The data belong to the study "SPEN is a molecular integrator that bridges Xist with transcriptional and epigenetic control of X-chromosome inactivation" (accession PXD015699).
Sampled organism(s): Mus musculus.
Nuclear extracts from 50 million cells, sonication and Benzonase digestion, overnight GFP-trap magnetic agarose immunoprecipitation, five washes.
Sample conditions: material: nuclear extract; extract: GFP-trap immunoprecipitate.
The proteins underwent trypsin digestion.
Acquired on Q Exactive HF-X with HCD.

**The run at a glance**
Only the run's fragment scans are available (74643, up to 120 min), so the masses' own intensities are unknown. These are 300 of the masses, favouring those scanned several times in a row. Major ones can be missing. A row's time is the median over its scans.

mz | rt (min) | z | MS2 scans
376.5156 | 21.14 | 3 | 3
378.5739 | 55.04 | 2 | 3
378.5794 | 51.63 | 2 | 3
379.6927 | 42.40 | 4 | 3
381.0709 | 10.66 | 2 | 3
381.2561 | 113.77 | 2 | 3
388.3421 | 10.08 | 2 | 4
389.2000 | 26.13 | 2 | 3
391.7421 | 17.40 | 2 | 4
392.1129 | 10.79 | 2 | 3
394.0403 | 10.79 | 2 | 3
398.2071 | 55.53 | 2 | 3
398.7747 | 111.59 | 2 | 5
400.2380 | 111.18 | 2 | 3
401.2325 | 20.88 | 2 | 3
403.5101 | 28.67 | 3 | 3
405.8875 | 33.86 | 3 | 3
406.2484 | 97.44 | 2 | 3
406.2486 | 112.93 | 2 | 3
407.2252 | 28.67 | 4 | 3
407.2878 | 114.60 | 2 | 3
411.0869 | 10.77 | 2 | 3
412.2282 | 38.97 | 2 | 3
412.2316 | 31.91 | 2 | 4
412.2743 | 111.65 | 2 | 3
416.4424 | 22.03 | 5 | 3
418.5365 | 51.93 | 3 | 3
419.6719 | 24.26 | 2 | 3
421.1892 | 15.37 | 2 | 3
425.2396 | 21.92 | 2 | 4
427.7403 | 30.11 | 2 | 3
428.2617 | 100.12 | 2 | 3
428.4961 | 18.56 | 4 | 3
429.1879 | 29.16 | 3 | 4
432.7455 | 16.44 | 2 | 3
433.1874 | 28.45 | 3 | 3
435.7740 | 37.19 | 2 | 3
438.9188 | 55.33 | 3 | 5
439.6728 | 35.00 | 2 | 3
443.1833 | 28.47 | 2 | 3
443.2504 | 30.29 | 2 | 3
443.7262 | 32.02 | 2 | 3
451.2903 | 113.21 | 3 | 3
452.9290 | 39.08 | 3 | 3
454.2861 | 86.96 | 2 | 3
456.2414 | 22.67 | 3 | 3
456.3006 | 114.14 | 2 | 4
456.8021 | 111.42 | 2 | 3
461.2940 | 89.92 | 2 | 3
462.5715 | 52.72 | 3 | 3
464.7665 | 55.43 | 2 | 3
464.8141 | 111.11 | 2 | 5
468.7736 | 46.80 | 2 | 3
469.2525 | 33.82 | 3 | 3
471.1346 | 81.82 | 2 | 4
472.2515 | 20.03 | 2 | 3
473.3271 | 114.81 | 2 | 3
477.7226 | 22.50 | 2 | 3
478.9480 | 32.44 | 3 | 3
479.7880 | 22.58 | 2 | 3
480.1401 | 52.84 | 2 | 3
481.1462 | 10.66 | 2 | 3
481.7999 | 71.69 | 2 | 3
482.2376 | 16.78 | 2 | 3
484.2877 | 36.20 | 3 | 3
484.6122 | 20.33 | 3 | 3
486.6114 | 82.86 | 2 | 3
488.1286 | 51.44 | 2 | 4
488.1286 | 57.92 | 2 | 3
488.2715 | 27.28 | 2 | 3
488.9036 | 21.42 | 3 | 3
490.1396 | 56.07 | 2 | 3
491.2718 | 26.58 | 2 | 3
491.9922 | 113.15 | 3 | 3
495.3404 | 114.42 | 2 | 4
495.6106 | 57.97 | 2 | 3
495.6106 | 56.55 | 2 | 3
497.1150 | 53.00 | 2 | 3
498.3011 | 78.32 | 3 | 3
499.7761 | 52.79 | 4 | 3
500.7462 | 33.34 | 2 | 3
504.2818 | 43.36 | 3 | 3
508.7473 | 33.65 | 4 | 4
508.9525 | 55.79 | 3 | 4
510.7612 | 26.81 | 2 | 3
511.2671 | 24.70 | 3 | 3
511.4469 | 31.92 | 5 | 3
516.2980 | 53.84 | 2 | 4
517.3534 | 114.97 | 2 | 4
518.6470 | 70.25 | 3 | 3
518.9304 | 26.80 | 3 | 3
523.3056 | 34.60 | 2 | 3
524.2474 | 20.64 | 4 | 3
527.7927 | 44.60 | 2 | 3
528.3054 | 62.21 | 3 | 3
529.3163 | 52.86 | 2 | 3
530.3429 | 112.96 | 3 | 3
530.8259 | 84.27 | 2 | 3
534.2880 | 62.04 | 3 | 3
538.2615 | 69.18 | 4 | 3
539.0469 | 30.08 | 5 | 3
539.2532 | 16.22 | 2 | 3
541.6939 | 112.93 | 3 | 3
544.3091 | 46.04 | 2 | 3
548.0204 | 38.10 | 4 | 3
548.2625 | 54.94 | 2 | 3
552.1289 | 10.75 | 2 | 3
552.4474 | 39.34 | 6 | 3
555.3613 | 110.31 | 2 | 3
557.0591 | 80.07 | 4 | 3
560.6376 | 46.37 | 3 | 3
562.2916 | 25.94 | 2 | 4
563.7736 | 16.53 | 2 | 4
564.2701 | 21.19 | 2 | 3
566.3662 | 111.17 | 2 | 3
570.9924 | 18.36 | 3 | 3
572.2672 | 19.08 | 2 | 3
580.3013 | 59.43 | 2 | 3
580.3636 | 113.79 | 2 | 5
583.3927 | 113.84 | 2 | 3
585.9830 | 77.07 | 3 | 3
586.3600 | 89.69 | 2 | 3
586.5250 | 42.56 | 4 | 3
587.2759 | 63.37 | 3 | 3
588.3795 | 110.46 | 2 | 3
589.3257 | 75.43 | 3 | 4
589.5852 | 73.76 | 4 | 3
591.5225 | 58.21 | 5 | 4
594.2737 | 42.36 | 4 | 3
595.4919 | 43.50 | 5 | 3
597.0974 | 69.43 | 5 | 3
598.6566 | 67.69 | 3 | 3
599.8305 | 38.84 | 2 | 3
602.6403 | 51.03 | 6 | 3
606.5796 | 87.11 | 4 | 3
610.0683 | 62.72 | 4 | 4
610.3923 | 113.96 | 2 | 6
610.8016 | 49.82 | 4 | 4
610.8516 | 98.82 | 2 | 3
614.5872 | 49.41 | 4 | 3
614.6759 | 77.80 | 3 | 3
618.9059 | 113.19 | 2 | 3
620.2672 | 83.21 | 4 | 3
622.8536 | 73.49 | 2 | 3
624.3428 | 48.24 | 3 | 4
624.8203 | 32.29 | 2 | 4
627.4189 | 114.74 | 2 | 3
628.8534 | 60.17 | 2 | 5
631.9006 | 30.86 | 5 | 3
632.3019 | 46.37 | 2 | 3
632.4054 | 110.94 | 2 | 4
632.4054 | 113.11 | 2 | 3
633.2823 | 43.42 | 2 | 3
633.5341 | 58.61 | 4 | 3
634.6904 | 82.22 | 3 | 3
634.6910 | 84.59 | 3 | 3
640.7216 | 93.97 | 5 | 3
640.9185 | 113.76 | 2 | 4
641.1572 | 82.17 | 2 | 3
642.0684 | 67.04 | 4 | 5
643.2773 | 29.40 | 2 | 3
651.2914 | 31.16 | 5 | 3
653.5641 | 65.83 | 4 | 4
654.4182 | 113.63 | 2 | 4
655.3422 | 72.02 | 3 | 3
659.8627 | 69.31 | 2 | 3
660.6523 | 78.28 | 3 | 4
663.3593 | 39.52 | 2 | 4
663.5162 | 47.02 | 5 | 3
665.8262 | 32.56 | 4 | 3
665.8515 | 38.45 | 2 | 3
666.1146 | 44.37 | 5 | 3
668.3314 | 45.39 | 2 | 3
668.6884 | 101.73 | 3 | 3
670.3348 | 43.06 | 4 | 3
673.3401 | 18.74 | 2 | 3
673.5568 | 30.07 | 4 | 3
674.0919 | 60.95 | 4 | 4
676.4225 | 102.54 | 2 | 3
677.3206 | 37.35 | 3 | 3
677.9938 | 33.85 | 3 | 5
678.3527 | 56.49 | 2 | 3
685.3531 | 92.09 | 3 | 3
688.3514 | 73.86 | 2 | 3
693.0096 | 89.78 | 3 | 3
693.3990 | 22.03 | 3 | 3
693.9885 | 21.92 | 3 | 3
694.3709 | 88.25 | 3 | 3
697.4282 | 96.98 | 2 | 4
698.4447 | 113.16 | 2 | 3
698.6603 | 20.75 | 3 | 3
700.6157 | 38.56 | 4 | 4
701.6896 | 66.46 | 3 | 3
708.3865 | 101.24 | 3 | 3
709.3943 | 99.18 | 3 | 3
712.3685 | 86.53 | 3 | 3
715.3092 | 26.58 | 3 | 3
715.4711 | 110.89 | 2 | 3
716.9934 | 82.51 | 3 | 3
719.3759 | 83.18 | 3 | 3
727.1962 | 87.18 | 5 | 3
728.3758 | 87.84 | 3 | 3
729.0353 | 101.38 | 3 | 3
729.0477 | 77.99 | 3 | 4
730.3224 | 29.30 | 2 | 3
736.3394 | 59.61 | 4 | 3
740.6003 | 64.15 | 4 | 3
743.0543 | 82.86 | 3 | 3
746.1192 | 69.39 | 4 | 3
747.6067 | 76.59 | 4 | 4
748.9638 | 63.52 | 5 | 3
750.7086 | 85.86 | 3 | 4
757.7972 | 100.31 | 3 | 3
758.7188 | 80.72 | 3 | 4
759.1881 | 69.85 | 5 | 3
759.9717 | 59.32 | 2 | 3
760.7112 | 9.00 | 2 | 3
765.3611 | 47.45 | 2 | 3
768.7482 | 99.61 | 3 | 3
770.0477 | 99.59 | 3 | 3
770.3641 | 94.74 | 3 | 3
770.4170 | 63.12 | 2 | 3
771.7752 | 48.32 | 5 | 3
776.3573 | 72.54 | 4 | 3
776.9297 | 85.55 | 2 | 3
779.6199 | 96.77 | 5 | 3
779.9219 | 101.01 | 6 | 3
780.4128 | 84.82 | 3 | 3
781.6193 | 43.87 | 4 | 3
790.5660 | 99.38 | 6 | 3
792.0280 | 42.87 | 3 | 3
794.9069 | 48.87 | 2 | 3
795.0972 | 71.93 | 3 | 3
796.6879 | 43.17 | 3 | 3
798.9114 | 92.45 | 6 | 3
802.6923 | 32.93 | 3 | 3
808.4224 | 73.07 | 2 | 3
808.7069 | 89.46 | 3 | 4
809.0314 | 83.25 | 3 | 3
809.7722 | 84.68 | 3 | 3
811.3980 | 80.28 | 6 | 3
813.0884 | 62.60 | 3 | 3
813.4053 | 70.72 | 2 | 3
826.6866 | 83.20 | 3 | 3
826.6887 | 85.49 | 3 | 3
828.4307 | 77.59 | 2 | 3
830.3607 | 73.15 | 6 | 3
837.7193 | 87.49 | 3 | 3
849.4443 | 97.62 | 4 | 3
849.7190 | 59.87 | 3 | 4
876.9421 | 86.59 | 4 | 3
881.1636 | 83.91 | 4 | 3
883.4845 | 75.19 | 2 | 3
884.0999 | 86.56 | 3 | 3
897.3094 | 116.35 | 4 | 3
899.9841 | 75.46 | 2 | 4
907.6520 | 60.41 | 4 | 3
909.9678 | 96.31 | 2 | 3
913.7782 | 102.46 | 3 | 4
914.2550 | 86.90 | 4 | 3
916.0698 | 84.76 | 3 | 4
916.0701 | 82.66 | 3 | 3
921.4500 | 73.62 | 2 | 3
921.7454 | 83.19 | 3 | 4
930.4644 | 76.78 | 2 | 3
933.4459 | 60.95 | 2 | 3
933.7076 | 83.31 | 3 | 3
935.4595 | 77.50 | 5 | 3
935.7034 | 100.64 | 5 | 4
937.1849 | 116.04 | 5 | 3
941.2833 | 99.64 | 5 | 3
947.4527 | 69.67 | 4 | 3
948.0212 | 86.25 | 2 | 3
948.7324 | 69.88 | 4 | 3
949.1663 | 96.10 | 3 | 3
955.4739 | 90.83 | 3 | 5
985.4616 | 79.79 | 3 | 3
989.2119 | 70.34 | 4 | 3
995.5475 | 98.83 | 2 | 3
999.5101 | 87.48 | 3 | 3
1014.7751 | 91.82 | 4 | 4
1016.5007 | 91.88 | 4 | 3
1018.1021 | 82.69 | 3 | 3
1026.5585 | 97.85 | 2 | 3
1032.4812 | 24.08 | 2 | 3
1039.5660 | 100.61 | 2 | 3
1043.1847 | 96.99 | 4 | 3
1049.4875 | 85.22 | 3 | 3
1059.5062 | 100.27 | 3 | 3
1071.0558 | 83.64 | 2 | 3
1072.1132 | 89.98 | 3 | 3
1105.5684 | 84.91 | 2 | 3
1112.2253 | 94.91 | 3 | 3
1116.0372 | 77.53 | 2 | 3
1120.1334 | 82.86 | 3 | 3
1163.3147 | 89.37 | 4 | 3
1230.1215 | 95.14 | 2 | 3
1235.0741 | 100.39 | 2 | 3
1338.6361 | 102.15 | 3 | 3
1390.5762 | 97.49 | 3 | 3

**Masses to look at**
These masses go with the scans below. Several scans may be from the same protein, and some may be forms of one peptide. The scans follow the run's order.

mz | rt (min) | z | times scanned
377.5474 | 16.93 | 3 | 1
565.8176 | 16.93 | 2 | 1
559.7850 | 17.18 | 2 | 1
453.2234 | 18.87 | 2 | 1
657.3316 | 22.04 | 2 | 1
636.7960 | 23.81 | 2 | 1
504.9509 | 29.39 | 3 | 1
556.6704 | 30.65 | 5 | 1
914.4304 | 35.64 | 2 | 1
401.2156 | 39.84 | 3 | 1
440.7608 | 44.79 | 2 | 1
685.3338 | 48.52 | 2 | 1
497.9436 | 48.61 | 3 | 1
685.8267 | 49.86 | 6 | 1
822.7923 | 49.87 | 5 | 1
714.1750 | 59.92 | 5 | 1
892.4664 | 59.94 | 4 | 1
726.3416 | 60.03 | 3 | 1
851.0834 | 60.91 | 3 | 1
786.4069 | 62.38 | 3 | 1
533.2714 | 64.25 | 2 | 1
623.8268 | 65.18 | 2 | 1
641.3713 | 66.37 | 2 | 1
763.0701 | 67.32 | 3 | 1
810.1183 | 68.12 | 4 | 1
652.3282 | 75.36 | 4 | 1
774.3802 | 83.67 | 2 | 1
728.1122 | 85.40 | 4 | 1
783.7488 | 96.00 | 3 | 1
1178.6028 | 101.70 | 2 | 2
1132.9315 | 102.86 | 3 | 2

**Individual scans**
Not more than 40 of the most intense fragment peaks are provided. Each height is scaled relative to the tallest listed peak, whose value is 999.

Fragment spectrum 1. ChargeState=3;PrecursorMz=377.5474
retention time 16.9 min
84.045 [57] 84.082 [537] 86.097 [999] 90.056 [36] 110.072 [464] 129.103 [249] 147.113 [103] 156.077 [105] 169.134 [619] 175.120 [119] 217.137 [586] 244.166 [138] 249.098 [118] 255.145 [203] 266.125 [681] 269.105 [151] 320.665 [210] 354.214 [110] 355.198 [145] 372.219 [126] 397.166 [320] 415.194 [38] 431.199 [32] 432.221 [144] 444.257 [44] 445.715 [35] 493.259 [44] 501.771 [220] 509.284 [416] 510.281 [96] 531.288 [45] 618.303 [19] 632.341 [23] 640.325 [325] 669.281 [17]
Explained peaks:
84.045 → imm E-H2O
84.082 → imm K-NH3
175.120 → y1
415.194 → y3-NH3
432.221 → y3
444.257 → y7²⁺
493.259 → y8-NH3²⁺
501.771 → y8²⁺
531.288 → y4
632.341 → y5
Putative IDs: {"KDRVTVQER": "90%"}
Protein: Microfibrillar-associated protein 1A (Mfap1a, C0HKD8)

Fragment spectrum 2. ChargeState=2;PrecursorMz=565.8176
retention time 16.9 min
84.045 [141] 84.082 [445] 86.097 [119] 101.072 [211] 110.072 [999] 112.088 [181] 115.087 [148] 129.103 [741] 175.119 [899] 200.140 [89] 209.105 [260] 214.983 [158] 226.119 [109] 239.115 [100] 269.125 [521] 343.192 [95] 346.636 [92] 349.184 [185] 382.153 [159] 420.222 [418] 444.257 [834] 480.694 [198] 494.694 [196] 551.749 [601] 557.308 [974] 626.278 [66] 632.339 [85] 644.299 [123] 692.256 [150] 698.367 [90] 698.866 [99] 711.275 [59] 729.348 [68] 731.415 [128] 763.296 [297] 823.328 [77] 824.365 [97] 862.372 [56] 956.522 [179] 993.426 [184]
The same neutral mass as scan 1, in a different charge state and at about the same time. Shared peaks include scan 1's y1, y5 and y7²⁺.
Explained peaks:
84.045 → imm E-H2O
84.082 → imm K-NH3
101.072 → imm Q
112.088 → imm R-NH3
175.119 → y1
226.119 → b2-H2O
444.257 → y7²⁺
557.308 → parent-NH3²⁺
632.339 → y5
731.415 → y6
956.522 → b8
Putative IDs: {"KDRVTVQER": "98%"}
Protein: Microfibrillar-associated protein 1A (Mfap1a, C0HKD8)

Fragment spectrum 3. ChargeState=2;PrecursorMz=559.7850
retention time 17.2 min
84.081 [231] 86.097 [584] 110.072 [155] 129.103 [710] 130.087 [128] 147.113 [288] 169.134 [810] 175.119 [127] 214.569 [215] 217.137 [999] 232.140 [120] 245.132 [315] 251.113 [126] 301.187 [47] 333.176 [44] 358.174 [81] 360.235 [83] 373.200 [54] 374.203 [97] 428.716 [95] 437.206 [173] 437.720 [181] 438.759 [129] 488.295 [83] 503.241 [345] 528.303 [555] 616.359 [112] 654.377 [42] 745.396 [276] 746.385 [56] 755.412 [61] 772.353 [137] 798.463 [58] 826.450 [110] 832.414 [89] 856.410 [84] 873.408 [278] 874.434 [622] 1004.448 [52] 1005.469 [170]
Explained peaks:
84.081 → imm K-NH3
86.097 → imm L/I
175.119 → y1
217.137 → a2
232.140 → y2
245.132 → b2
360.235 → y3
373.200 → y6²⁺
428.716 → y7-H2O²⁺
437.720 → y7²⁺
488.295 → y4
503.241 → y8²⁺
616.359 → y5
745.396 → y6
874.434 → y7
1005.469 → y8
Putative IDs: {"IMEEQQKGR": "99%"}
Protein: N-alpha-acetyltransferase 35, NatC auxiliary subunit (Naa35, Q6PHQ8)

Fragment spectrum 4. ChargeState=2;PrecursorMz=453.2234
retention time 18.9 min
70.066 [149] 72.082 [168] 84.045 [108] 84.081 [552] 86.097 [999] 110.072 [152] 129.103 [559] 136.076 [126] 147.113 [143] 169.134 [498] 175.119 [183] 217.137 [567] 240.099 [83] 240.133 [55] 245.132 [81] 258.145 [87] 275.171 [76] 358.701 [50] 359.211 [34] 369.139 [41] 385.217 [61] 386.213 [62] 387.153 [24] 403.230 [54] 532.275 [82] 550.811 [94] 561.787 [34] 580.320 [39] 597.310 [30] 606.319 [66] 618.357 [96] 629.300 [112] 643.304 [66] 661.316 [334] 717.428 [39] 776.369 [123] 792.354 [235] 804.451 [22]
Against scan 3, the neutral mass is about 213.12 Da lighter. Shared peaks include that scan's b2. Moved by the same mass: scan 3's y3 to 147.113 (y1 here), y4 to 275.171 (y2 here), y5 to 403.230 (y3 here), y6 to 532.275 (y4 here), y7 to 661.316 (y5 here).
Explained peaks:
84.045 → imm E-H2O
84.081 → imm K-NH3
86.097 → imm L/I
129.103 → y1-H2O
147.113 → y1
217.137 → a2
245.132 → b2
258.145 → y2-NH3
275.171 → y2
369.139 → EEQ-H2O internal
385.217 → y3-H2O
387.153 → EEQ internal
403.230 → y3
532.275 → y4
643.304 → y5-H2O
661.316 → y5
792.354 → y6
Putative IDs: {"IMEEQQK": "99%"}
Protein: N-alpha-acetyltransferase 35, NatC auxiliary subunit (Naa35, Q6PHQ8)

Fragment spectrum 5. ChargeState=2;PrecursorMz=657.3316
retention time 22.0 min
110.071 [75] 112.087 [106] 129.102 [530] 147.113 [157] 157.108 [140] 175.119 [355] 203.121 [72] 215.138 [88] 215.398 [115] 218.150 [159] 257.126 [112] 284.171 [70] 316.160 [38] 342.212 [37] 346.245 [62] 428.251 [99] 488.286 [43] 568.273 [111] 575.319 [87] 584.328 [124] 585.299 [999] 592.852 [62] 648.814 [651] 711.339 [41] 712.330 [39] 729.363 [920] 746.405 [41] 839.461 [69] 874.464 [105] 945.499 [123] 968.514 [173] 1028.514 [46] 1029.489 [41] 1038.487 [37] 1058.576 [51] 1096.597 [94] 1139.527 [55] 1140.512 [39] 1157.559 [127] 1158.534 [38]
Explained peaks:
112.087 → imm R-NH3
157.108 → y1-H2O
175.119 → y1
316.160 → y3-NH3
568.273 → b5-NH3
585.299 → b5
648.814 → parent-NH3²⁺
712.330 → y9-NH3
729.363 → y9
1028.514 → y12
1038.487 → b12
1139.527 → b13
1140.512 → y13-NH3
1157.559 → y13
Putative IDs: {"RELADAPGGGGGTR": "90%"}
Protein: Scaffold attachment factor B2 (Safb2, Q80YR5)

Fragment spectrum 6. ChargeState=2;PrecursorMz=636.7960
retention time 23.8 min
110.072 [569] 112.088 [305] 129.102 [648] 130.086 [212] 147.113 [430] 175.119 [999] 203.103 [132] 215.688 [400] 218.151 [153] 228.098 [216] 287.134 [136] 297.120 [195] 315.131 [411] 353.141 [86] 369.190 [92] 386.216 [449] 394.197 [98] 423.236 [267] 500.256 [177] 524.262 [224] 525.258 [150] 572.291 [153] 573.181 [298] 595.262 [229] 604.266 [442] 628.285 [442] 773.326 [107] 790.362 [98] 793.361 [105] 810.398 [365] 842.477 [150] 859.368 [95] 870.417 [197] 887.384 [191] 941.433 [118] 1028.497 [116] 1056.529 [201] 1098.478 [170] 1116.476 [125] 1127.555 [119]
Explained peaks:
112.088 → imm R-NH3
175.119 → y1
228.098 → b2
287.134 → a3
297.120 → b3-H2O
315.131 → b3
369.190 → y4-NH3
386.216 → y4
500.256 → y5
628.285 → parent-NH3²⁺
810.398 → y8-NH3
887.384 → b8
941.433 → y9-NH3
1098.478 → b11
Putative IDs: {"[+42.0106]-ANSMNGRNPGGR": "90%"}
Protein: E3 ubiquitin-protein ligase CBL-B (Cblb, Q3TTA7)

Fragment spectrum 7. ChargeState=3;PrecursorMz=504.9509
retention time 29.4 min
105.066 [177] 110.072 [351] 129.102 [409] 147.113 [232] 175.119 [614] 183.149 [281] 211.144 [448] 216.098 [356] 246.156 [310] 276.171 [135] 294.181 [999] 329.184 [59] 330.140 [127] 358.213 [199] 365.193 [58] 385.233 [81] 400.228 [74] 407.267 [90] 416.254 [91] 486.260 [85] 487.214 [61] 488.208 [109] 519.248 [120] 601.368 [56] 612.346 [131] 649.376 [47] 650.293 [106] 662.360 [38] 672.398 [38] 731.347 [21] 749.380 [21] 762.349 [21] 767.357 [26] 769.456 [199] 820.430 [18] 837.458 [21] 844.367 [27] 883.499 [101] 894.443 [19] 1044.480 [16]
Explained peaks:
129.102 → y1-H2O
147.113 → y1
216.098 → b2
329.184 → b3
385.233 → y8²⁺
416.254 → y4
601.368 → y6
649.376 → y13²⁺
672.398 → y7
769.456 → y8
883.499 → y9
Putative IDs: {"SQLSTINPAGKPTAK": "99%"}
Protein: Band 4.1-like protein 4A (Epb41l4a, P52963)

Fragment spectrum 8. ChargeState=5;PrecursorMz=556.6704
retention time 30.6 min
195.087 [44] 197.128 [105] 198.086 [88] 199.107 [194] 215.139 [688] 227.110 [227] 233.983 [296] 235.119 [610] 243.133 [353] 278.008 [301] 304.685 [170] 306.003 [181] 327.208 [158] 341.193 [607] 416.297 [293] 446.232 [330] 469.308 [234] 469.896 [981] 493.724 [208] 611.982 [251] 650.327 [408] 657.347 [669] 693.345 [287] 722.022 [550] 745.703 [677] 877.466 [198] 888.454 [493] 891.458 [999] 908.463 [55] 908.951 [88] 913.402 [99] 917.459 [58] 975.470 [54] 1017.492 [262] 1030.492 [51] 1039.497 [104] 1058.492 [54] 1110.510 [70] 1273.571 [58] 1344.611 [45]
Explained peaks:
197.128 → VP internal
215.139 → a2
235.119 → PH internal
243.133 → b2
446.232 → y7²⁺
611.982 → y16³⁺
650.327 → y17³⁺
657.347 → y5
722.022 → y19³⁺
745.703 → y20³⁺
891.458 → y7
908.463 → y16-H2O²⁺
908.951 → y16-NH3²⁺
917.459 → y16²⁺
1030.492 → y18-NH3²⁺
1110.510 → b22²⁺
1344.611 → b14
Putative IDs: {"LEGGGMASQDQGGRVPNPHPHPHFTR": "90%"}
Protein: Scaffold attachment factor B2 (Safb2, Q80YR5)

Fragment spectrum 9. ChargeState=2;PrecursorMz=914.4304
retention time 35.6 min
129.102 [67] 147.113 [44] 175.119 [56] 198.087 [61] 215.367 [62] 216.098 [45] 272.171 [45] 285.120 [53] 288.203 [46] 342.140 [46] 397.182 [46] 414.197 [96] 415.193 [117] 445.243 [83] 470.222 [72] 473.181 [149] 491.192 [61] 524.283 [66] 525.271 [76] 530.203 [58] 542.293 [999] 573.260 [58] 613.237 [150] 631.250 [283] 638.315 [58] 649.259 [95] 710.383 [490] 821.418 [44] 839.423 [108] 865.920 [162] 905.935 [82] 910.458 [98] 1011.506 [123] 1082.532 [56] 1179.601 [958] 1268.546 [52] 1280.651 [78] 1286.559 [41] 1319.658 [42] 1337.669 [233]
Explained peaks:
129.102 → y1-H2O
147.113 → y1
198.087 → b3-H2O
216.098 → b3
285.120 → b4-H2O
342.140 → b5-H2O
445.243 → y4
470.222 → PATAE internal
473.181 → b6-H2O
491.192 → b6
524.283 → y5-H2O
525.271 → y5-NH3
530.203 → b7-H2O
542.293 → y5
631.250 → b8-H2O
649.259 → b8
710.383 → y7
821.418 → y8-H2O
839.423 → y8
910.458 → y9
1011.506 → y10
1082.532 → y11
1179.601 → y12
1268.546 → b15-H2O
1280.651 → y13
1286.559 → b15
1319.658 → y14-H2O
1337.669 → y14
Putative IDs: {"GSASGMGTPATAEPAPPSNK": "99%"}
Protein: Tyrosine-protein kinase ABL1 (Abl1, P00520)

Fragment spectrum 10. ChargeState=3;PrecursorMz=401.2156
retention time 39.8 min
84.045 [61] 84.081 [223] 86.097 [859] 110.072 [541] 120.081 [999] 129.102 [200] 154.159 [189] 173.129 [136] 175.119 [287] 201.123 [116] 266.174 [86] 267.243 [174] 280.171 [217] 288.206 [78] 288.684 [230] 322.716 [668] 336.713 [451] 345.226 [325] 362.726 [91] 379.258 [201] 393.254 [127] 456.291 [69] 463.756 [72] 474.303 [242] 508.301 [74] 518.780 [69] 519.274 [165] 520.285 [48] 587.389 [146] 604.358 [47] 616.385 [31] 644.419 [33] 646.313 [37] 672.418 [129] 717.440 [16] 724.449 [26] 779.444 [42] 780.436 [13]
Explained peaks:
84.045 → imm Q-NH3
86.097 → imm L/I
110.072 → imm H
120.081 → imm F
173.129 → LS-CO internal
175.119 → y1
201.123 → LS internal
288.206 → y2
362.726 → y6²⁺
456.291 → y4-H2O
463.756 → y8²⁺
474.303 → y4
518.780 → y9-H2O²⁺
519.274 → y9-NH3²⁺
587.389 → y5
724.449 → y6
Putative IDs: {"FQSDHLSVLR": "99%"}
Protein: DENN domain-containing protein 2A (Dennd2a, Q8C4S8)

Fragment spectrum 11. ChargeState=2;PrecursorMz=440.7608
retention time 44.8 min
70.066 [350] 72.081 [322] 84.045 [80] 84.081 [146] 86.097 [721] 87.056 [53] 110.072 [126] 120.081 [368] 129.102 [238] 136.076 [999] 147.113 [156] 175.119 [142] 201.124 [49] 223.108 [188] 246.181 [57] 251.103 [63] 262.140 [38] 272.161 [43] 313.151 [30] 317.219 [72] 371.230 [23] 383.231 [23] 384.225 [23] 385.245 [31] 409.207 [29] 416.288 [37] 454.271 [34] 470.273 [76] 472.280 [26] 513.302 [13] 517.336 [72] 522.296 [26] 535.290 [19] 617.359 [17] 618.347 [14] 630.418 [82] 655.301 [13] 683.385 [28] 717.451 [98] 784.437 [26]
Explained peaks:
72.081 → imm V
84.081 → imm K-NH3
86.097 → imm L/I
129.102 → y1-H2O
136.076 → imm Y
147.113 → y1
201.124 → SL internal
223.108 → a2
246.181 → y2
251.103 → b2
272.161 → TVA internal
317.219 → y3
371.230 → TVAV internal
385.245 → LTVA internal
416.288 → y4
517.336 → y5
630.418 → y6
717.451 → y7
Putative IDs: {"YSLTVAVK": "99%"}
Protein: Tyrosine-protein kinase ABL1 (Abl1, P00520) (or a close relative)

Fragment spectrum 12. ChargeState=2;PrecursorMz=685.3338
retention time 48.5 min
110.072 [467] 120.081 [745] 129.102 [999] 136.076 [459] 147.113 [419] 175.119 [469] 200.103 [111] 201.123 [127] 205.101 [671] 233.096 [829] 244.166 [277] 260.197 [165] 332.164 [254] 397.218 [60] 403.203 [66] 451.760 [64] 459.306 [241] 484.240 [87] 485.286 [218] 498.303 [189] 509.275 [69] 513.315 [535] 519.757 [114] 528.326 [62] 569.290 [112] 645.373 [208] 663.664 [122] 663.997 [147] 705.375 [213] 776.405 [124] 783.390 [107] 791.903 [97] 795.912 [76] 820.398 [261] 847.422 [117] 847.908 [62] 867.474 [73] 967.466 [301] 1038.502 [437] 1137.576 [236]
Explained peaks:
120.081 → imm F
175.119 → y1
205.101 → a2
233.096 → b2
332.164 → b3
403.203 → b4
459.306 → y4
484.240 → y8²⁺
519.757 → y9²⁺
569.290 → y10²⁺
705.375 → y6
820.398 → y7
967.466 → y8
1038.502 → y9
1137.576 → y10
Putative IDs: {"TMVAFDMDGKVR": "99%"}
Protein: N-alpha-acetyltransferase 35, NatC auxiliary subunit (Naa35, Q6PHQ8)

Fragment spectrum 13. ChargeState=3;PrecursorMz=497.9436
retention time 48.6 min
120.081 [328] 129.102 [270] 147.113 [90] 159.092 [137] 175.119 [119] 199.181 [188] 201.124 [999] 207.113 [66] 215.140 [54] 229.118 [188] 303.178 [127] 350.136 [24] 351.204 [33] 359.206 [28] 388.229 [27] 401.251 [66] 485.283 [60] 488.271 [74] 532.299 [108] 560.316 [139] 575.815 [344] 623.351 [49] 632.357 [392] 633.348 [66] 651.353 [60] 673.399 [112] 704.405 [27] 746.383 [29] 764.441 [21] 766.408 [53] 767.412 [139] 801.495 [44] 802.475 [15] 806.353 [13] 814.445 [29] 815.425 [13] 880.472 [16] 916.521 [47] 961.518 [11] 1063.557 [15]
Explained peaks:
120.081 → imm F
175.119 → y1
201.124 → a2
229.118 → b2
303.178 → y2
350.136 → SFD internal
401.251 → y6²⁺
532.299 → y8²⁺
560.316 → y4
575.815 → y9²⁺
623.351 → y10-H2O²⁺
632.357 → y10²⁺
673.399 → y5
801.495 → y6
916.521 → y7
Putative IDs: {"DILSFDKIKEQR": "99%"}
Protein: Scaffold attachment factor B2 (Safb2, Q80YR5)

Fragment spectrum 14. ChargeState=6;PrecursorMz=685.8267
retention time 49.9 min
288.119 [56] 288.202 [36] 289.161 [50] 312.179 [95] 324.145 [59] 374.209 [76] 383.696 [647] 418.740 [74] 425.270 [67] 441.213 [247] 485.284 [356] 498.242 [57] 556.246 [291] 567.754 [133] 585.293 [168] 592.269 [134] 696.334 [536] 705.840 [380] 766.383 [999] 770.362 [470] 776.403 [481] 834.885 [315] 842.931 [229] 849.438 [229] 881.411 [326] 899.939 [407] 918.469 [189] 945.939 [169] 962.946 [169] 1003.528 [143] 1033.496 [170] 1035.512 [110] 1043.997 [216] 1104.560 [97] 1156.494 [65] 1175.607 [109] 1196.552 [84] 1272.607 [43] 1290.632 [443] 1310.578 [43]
Explained peaks:
288.202 → y2
498.242 → b8²⁺
696.334 → y18³⁺
705.840 → b12²⁺
770.362 → b13²⁺
834.885 → b14²⁺
849.438 → y7
945.939 → y16²⁺
962.946 → b16²⁺
1043.997 → y18²⁺
1310.578 → y11
Putative IDs: {"VSREWAEHSSQLEEQQVPVWHSAVDTNMTGHEHIR": "90%"}
Protein: Scaffold attachment factor B2 (Safb2, Q80YR5)

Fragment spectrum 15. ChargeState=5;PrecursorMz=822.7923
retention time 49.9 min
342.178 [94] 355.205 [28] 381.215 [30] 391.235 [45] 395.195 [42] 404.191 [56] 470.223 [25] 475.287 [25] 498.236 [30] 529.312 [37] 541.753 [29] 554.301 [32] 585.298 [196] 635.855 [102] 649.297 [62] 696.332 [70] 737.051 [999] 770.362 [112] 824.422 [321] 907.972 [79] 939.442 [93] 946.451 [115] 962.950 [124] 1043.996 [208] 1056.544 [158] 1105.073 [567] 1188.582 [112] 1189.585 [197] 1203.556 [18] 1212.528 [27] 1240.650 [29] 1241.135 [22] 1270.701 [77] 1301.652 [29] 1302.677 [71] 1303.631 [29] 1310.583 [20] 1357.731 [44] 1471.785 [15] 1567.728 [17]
The same neutral mass as scan 14, in a different charge state and at about the same time. Shared peaks include that scan's b8²⁺, b13²⁺, b16²⁺, y11, y18²⁺ and y18³⁺.
Explained peaks:
498.236 → b8²⁺
541.753 → b9²⁺
554.301 → y4
649.297 → b11²⁺
696.332 → y18³⁺
770.362 → b13²⁺
962.950 → b16²⁺
1043.996 → y18²⁺
1203.556 → b20²⁺
1310.583 → y11
1567.728 → y14
Putative IDs: {"VSREWAEHSSQLEEQQVPVWHSAVDTNMTGHEHIR": "90%"}
Protein: Scaffold attachment factor B2 (Safb2, Q80YR5)

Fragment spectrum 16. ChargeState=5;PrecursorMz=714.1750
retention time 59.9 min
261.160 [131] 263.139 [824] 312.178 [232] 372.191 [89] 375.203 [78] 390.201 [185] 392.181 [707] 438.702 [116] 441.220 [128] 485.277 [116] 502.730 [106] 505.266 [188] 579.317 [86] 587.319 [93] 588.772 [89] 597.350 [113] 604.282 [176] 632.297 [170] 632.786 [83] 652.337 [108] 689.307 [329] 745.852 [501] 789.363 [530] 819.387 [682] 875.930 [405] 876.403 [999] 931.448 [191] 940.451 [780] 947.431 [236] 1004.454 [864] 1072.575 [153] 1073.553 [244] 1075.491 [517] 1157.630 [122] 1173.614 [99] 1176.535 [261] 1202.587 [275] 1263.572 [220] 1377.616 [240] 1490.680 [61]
Explained peaks:
587.319 → y11²⁺
597.350 → y5
1072.575 → y10
1173.614 → y11
Putative IDs: {"VKPEEENAVLKFPEQAGTLQNATTSSSLTAHLR": "60%"}
Protein: Anaphase-promoting complex subunit 1 (Anapc1, P53995), if the peptide is right
Probably co-isolated: YVELFLNSTAGASGGAYEHR, charge 3, m/z 714.68; its peaks: b2 263.139, y2 312.178, b3 392.181, y3 441.220, b4 505.266, y4 604.282, b5 652.337, y7 789.363, y9 947.431, y10 1004.454, y11 1075.491, y12 1176.535, y13 1263.572, y14 1377.616

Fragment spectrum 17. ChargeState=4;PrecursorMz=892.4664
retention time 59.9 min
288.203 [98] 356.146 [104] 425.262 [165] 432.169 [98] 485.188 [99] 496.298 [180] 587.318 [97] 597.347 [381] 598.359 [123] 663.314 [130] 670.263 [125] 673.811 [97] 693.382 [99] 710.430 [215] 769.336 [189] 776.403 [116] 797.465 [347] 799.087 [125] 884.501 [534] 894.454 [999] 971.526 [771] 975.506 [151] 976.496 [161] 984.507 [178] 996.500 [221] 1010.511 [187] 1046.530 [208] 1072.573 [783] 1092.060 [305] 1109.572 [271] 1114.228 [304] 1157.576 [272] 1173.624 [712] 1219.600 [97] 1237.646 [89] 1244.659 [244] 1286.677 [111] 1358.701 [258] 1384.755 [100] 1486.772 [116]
Explained peaks:
288.203 → y2
356.146 → PEE internal
425.262 → y3
485.188 → PEEE internal
496.298 → y4
587.318 → y11²⁺
597.347 → y5
710.430 → y6
797.465 → y7
884.501 → y8
971.526 → y9
975.506 → b18-H2O²⁺
984.507 → b18²⁺
996.500 → b9
1072.573 → y10
1092.060 → y21²⁺
1173.624 → y11
1244.659 → y12
1358.701 → y13
1384.755 → b12
1486.772 → y14
Putative IDs: {"VKPEEENAVLKFPEQAGTLQNATTSSSLTAHLR": "99%"}
Protein: Anaphase-promoting complex subunit 1 (Anapc1, P53995)

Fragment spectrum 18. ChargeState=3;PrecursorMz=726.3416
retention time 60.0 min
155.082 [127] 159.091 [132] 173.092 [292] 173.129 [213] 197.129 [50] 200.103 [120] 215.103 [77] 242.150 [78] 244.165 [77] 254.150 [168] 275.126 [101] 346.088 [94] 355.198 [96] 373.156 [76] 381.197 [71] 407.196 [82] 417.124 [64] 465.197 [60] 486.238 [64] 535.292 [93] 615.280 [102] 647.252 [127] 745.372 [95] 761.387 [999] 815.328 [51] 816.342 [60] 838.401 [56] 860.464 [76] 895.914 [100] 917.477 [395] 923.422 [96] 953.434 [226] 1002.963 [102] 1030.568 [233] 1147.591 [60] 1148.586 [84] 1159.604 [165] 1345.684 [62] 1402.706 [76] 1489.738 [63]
Explained peaks:
155.082 → b2-H2O
159.091 → imm W
173.092 → b2
197.129 → VP internal
215.103 → VD internal
244.165 → a3
254.150 → b3-H2O
346.088 → DDD internal
355.198 → PEK internal
381.197 → y6²⁺
407.196 → y3
417.124 → DDDA internal
486.238 → GWEL internal
535.292 → y4
615.280 → PEKME internal
745.372 → y13²⁺
761.387 → y6
838.401 → y15²⁺
860.464 → y7
895.914 → y16²⁺
917.477 → y8
953.434 → y17²⁺
1002.963 → y18²⁺
1030.568 → y9
1159.604 → y10
1345.684 → y11
1402.706 → y12
1489.738 → y13
Putative IDs: {"ATVDDDASGWELGVPEKMEK": "99%"}
Protein: N-alpha-acetyltransferase 35, NatC auxiliary subunit (Naa35, Q6PHQ8)

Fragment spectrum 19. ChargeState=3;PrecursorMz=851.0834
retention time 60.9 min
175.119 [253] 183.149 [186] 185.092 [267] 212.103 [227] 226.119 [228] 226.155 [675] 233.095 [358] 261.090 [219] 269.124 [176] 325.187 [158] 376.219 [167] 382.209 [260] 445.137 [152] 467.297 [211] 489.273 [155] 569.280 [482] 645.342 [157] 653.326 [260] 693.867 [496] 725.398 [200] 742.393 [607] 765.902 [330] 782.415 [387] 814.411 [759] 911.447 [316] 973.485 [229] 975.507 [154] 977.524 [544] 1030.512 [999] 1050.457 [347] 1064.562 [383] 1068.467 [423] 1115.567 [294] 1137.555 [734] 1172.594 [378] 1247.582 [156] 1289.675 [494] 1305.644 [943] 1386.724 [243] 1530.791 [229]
Explained peaks:
233.095 → a2
261.090 → b2
376.219 → y4
445.137 → b4-H2O
489.273 → y9²⁺
645.342 → y12²⁺
693.867 → y13²⁺
742.393 → y14²⁺
977.524 → y9
1050.457 → b9-H2O
1064.562 → y10
1068.467 → b9
1289.675 → y12
1386.724 → y13
Putative IDs: {"EMSDLNKYSPPPQSPELYVAASK": "90%"}
Protein: N-alpha-acetyltransferase 35, NatC auxiliary subunit (Naa35, Q6PHQ8)

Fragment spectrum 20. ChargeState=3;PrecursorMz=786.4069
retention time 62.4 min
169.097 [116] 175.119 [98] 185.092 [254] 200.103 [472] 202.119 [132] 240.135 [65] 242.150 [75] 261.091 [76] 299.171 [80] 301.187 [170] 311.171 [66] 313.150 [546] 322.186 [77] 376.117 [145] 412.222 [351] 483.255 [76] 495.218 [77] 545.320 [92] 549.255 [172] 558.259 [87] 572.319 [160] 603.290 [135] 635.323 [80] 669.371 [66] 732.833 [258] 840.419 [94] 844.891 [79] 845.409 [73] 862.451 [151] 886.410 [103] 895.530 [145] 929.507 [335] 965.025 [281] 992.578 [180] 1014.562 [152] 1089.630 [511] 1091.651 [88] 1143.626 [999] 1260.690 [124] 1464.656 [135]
Explained peaks:
175.119 → y1
299.171 → ALN internal
322.186 → y2
549.255 → b11-H2O²⁺
558.259 → b11²⁺
572.319 → y10²⁺
603.290 → b6
635.323 → y5
862.451 → y7
886.410 → b9
1143.626 → y10
Putative IDs: {"ASNMKAPGEQTVPALNLQNAFR": "90%"}
Protein: FACT complex subunit SPT16 (Supt16h, Q920B9)

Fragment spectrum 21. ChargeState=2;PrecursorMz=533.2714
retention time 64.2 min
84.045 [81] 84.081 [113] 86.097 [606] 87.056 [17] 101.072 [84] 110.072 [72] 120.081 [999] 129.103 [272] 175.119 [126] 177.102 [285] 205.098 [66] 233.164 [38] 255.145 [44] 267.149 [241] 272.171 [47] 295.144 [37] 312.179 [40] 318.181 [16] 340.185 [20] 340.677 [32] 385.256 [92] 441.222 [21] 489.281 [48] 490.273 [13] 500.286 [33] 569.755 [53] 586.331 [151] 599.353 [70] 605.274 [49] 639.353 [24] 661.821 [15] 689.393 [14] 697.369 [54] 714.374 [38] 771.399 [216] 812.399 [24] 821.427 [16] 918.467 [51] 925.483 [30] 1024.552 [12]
Explained peaks:
86.097 → imm L/I
120.081 → imm F
175.119 → y1
177.102 → FG-CO internal
205.098 → FG internal
255.145 → y2-NH3
267.149 → a2
272.171 → y2
295.144 → b2
385.256 → y3
500.286 → y4
599.353 → y5
714.374 → y6
771.399 → y7
918.467 → y8
Putative IDs: {"FFGDVDIPR": "99%"}
Protein: DEP domain-containing protein 7 (Depdc7, Q91WS7)

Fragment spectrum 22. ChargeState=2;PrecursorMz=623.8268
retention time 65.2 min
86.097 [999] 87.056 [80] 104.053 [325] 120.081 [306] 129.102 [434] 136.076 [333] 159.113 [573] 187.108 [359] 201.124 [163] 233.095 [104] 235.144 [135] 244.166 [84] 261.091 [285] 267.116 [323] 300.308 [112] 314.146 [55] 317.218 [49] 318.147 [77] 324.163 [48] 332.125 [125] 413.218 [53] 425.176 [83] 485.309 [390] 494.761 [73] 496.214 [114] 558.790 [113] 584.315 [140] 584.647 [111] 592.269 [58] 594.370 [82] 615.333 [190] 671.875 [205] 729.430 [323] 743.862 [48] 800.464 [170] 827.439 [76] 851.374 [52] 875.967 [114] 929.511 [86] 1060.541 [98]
Explained peaks:
86.097 → imm L/I
104.053 → imm M
120.081 → imm F
129.102 → y1-H2O
159.113 → a2
187.108 → b2
233.095 → ME-CO internal
261.091 → ME internal
317.218 → y3
318.147 → b3
332.125 → MEA internal
413.218 → APFP internal
485.309 → y5
729.430 → y7
800.464 → y8
929.511 → y9
1060.541 → y10
Putative IDs: {"SVMEAPFPALGK": "99%"}
Protein: DENN domain-containing protein 2A (Dennd2a, Q8C4S8)

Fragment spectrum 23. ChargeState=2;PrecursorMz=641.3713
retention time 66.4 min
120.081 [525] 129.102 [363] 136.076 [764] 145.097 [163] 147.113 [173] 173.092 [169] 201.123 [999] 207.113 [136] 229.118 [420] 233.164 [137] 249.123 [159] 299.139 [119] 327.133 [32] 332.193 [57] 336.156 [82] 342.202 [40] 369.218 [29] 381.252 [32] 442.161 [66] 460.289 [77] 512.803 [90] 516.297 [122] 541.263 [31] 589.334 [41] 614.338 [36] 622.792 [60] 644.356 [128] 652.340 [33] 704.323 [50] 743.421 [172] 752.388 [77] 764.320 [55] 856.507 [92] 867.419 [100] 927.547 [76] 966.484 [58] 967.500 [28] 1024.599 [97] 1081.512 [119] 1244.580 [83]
Explained peaks:
512.803 → y9²⁺
516.297 → y4
644.356 → y5
743.421 → y6
856.507 → y7
927.547 → y8
1024.599 → y9
Putative IDs: {"GISPALVQPLMR": "90%"}
Protein: DENN domain-containing protein 2A (Dennd2a, Q8C4S8)
Probably co-isolated: DLLTAYYDVDYEKNAK, charge 3, m/z 640.98; its peaks: y1 147.113, b2 229.118, y3 332.193, b3 342.202, y4 460.289, y5 589.334, y7 867.419, y8 966.484, y9 1081.512, y10 1244.580

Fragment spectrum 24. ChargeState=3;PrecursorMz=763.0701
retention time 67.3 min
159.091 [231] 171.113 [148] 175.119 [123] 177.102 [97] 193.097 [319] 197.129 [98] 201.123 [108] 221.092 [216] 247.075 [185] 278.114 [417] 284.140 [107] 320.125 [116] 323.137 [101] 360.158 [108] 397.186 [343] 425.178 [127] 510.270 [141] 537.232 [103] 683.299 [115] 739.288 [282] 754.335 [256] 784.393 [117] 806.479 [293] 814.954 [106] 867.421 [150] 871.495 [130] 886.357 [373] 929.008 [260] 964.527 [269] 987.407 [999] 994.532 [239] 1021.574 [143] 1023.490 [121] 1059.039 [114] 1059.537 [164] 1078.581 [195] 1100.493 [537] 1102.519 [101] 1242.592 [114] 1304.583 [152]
Explained peaks:
247.075 → b2
360.158 → b3
814.954 → y13²⁺
871.495 → y14²⁺
929.008 → y15²⁺
964.527 → y16²⁺
1078.581 → y18²⁺
Putative IDs: {"MDLADLTEQQKIVQRLEEK": "90%"}
Protein: Mitochondrial ribosome-associated GTPase 1 (Mtg1, Q8R2R6)

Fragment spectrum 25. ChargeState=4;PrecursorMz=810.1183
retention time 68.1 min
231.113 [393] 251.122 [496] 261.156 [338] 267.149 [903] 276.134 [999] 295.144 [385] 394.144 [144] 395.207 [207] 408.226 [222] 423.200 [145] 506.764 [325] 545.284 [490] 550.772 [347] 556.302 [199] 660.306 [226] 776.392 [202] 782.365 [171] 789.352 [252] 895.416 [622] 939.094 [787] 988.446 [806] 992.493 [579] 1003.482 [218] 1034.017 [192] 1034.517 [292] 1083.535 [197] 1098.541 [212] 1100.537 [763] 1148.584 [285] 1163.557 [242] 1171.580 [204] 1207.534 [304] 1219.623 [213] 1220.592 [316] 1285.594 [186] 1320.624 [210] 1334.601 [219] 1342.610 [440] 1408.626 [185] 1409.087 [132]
Explained peaks:
261.156 → y2
267.149 → FF-CO internal
276.134 → b3
295.144 → FF internal
394.144 → FMD internal
395.207 → a4
408.226 → y3
423.200 → b4
545.284 → y4
550.772 → y9²⁺
660.306 → y5
789.352 → y6
895.416 → y22³⁺
939.094 → y23³⁺
1003.482 → y8
1034.017 → y17²⁺
1034.517 → y17²⁺ isotope
1098.541 → y18²⁺
1100.537 → y9
1171.580 → y10
1342.610 → y22²⁺
Putative IDs: {"GAFFMDEDEEVYKRDFSAPTLEDHFNK": "99%"}
Protein: Microfibrillar-associated protein 1A (Mfap1a, C0HKD8)

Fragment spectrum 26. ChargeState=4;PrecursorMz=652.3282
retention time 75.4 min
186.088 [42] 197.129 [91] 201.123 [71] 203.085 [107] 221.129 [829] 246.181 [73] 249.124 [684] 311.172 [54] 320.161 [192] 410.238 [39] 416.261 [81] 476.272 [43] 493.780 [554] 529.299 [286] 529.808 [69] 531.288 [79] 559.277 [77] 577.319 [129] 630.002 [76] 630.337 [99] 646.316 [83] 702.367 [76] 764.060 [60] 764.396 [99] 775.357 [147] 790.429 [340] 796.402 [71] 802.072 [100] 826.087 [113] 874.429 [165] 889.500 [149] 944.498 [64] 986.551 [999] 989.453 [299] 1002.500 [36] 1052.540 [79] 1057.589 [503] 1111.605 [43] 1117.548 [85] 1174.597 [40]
Explained peaks:
203.085 → b2
416.261 → y3
531.288 → y4
559.277 → y9²⁺
630.002 → y16³⁺
630.337 → y16³⁺ isotope
646.316 → y5
764.060 → y20³⁺
764.396 → y20³⁺ isotope
775.357 → y6
802.072 → y21³⁺
874.429 → y7
944.498 → y16²⁺
989.453 → y8
1052.540 → y18²⁺
1117.548 → y9
Putative IDs: {"MANSVTDLRVTGMLKDVEDDLQR": "99%"}
Protein: N-alpha-acetyltransferase 35, NatC auxiliary subunit (Naa35, Q6PHQ8)

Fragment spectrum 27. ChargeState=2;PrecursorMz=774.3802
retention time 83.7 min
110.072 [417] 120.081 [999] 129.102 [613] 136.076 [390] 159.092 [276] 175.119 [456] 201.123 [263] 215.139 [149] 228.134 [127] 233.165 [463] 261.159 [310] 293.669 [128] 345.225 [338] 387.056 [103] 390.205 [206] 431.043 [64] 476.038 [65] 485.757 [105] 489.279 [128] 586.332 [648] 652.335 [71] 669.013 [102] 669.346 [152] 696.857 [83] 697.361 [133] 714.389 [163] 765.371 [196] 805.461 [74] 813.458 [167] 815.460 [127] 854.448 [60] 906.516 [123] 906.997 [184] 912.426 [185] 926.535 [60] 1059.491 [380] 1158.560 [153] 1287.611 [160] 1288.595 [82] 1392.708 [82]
Explained peaks:
120.081 → imm F
175.119 → y1
233.165 → a2
261.159 → b2
390.205 → b3
489.279 → b4
652.335 → y5
765.371 → parent-H2O²⁺
912.426 → y7
1059.491 → y8
1158.560 → y9
1287.611 → y10
Putative IDs: {"FLEVFMETQTFR": "99%"}
Protein: DENN domain-containing protein 2A (Dennd2a, Q8C4S8)

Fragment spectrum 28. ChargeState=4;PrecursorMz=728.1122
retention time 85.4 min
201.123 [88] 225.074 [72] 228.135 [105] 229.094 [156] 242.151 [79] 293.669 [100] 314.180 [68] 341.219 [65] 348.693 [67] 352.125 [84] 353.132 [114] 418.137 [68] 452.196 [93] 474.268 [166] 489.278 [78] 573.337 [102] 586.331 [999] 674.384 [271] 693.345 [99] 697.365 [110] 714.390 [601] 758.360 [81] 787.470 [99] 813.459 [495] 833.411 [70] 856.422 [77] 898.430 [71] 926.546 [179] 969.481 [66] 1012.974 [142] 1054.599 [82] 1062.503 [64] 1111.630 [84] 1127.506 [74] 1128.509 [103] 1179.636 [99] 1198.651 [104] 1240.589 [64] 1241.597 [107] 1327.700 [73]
Explained peaks:
228.135 → b2
341.219 → b3
1241.597 → y24²⁺
Putative IDs: {"LNLSNFEDSTLSTATTLESIPSSAGEPK": "60%"}
Protein: Synaptotagmin-7 (Syt7, A0A498WGM0), if the peptide is right

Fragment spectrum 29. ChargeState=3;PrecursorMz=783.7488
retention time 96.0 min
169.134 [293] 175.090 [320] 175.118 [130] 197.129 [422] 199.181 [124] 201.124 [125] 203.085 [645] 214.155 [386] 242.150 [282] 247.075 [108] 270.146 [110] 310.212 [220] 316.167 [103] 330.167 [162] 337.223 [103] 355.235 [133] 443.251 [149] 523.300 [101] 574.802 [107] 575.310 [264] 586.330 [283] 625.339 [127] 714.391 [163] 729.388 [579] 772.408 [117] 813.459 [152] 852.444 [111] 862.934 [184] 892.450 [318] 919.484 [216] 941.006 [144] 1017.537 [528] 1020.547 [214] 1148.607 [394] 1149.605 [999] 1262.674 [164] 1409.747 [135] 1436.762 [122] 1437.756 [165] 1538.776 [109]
Explained peaks:
169.134 → PV-CO internal
175.090 → a2
175.118 → y1
197.129 → PV internal
203.085 → b2
310.212 → IPV internal
316.167 → b3
729.388 → y7
862.934 → y14²⁺
892.450 → y8
919.484 → y15²⁺
1017.537 → y17²⁺
1020.547 → y9
1262.674 → y11
1409.747 → y12
1538.776 → y13
Putative IDs: {"MAIPVLWEFLEKYPSAEVAR": "99%"}
Protein: Methyl-CpG-binding domain protein 4 (Mbd4, Q9Z2D7)

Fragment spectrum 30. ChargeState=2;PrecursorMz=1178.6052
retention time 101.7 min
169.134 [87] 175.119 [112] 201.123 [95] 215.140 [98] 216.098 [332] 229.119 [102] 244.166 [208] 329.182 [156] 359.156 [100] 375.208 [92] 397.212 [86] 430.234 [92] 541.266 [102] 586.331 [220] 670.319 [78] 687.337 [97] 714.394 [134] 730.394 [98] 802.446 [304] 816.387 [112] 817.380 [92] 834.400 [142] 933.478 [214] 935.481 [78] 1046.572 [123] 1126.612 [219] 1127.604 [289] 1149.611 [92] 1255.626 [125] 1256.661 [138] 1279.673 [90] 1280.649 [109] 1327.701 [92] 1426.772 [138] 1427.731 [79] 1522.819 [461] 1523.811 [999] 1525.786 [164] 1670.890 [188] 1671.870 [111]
Explained peaks:
216.098 → b2
244.166 → y2
329.182 → b3
359.156 → TEQ internal
375.208 → y3
397.212 → PGIE internal
430.234 → b4
541.266 → b5-H2O
687.337 → b6
730.394 → y6
816.387 → b7-H2O
817.380 → b7-NH3
834.400 → b7
1126.612 → y9
1522.819 → y13
Putative IDs: {"SQLTEQFPGIEPWLNQIMPK": "99%"}
Protein: Malignant T-cell-amplified sequence 2 (Mcts2, Q9CQ21)

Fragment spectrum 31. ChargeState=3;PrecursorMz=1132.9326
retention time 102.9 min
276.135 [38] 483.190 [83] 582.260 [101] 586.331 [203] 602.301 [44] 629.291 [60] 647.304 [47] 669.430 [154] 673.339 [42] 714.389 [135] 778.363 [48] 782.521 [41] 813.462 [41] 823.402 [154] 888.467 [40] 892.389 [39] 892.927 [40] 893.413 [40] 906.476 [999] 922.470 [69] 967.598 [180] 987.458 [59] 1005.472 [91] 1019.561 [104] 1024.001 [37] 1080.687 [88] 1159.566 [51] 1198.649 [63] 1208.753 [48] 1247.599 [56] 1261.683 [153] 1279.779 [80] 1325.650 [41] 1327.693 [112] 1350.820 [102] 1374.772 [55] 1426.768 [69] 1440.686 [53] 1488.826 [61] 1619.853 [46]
Explained peaks:
629.291 → b6
669.430 → y6
782.521 → y7
892.927 → b16²⁺
967.598 → y9
1024.001 → b18²⁺
1080.687 → y10
1208.753 → y11
1279.779 → y12
1325.650 → b12
1350.820 → y13
1440.686 → b13
Putative IDs: {"ADTVNQILHAFDDSKEYVAAQLGQLPAQLLK": "90%"}
Protein: Scaffold attachment factor B2 (Safb2, Q80YR5)
Probably co-isolated: ELFQEMNIELIPPYMIASK, charge 2, m/z 1133.58; its peaks: b5 647.304, b7 892.389, y8 906.476, b8 1005.472, y9 1019.561, b10 1247.599, y12 1374.772, y13 1488.826, y14 1619.853

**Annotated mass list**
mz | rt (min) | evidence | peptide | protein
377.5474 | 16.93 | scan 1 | KDRVTVQER | Mfap1a
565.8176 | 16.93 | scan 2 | KDRVTVQER | Mfap1a
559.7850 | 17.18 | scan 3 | IMEEQQKGR | Naa35
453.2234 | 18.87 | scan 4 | IMEEQQK | Naa35
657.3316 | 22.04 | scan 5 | RELADAPGGGGGTR | Safb2
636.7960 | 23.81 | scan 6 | [+42.0106]-ANSMNGRNPGGR | Cblb
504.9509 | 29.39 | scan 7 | SQLSTINPAGKPTAK | Epb41l4a
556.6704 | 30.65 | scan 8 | LEGGGMASQDQGGRVPNPHPHPHFTR | Safb2
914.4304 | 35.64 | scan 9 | GSASGMGTPATAEPAPPSNK | Abl1
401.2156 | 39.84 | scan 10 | FQSDHLSVLR | Dennd2a
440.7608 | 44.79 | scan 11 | YSLTVAVK | Abl1 (or a close relative)
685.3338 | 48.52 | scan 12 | TMVAFDMDGKVR | Naa35
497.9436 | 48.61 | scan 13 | DILSFDKIKEQR | Safb2
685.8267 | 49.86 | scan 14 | VSREWAEHSSQLEEQQVPVWHSAVDTNMTGHEHIR | Safb2
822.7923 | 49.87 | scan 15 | VSREWAEHSSQLEEQQVPVWHSAVDTNMTGHEHIR | Safb2
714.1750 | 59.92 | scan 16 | VKPEEENAVLKFPEQAGTLQNATTSSSLTAHLR (uncertain) | Anapc1, if the peptide is right
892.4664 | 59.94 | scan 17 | VKPEEENAVLKFPEQAGTLQNATTSSSLTAHLR | Anapc1
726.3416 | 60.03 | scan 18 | ATVDDDASGWELGVPEKMEK | Naa35
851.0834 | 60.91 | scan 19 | EMSDLNKYSPPPQSPELYVAASK | Naa35
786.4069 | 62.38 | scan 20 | ASNMKAPGEQTVPALNLQNAFR | Supt16h
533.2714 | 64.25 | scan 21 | FFGDVDIPR | Depdc7
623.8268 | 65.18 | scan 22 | SVMEAPFPALGK | Dennd2a
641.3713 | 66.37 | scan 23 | GISPALVQPLMR | Dennd2a
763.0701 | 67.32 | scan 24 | MDLADLTEQQKIVQRLEEK | Mtg1
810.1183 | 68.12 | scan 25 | GAFFMDEDEEVYKRDFSAPTLEDHFNK | Mfap1a
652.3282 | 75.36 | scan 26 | MANSVTDLRVTGMLKDVEDDLQR | Naa35
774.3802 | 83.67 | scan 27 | FLEVFMETQTFR | Dennd2a
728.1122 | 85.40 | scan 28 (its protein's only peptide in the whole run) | LNLSNFEDSTLSTATTLESIPSSAGEPK (uncertain) | Syt7, if the peptide is right (rests on one peptide)
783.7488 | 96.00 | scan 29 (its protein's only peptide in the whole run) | MAIPVLWEFLEKYPSAEVAR | Mbd4 (rests on one peptide)
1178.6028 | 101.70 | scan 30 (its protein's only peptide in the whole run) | SQLTEQFPGIEPWLNQIMPK | Mcts2 (rests on one peptide)
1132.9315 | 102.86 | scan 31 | ADTVNQILHAFDDSKEYVAAQLGQLPAQLLK | Safb2

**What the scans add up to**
- Scans 1, 2 and 25: 2 peptides of Microfibrillar-associated protein 1A (Mfap1a, C0HKD8). These scans cover residues 207-215 and 345-371 of its 439 residues.
- Scans 3, 4, 12, 18, 19 and 26: 6 peptides of N-alpha-acetyltransferase 35, NatC auxiliary subunit (Naa35, Q6PHQ8). These scans cover residues 5-24, 184-206, 550-558, 592-603 and 639-661 of its 725 residues.
- Scans 5, 8, 13, 14, 15 and 31: 5 peptides of Scaffold attachment factor B2 (Safb2, Q80YR5). These scans cover residues 144-174, 311-324, 652-663, 884-918 and 964-989 of its 991 residues.
- Scans 9 and 11: 2 peptides of Tyrosine-protein kinase ABL1 (Abl1, P00520). These scans cover residues 264-271 and 837-856 of its 1123 residues. 1 of the peptides could also come from a close relative.
- Scans 10, 22, 23 and 27: 4 peptides of DENN domain-containing protein 2A (Dennd2a, Q8C4S8). These scans cover residues 154-163, 682-705 and 936-947 of its 1000 residues.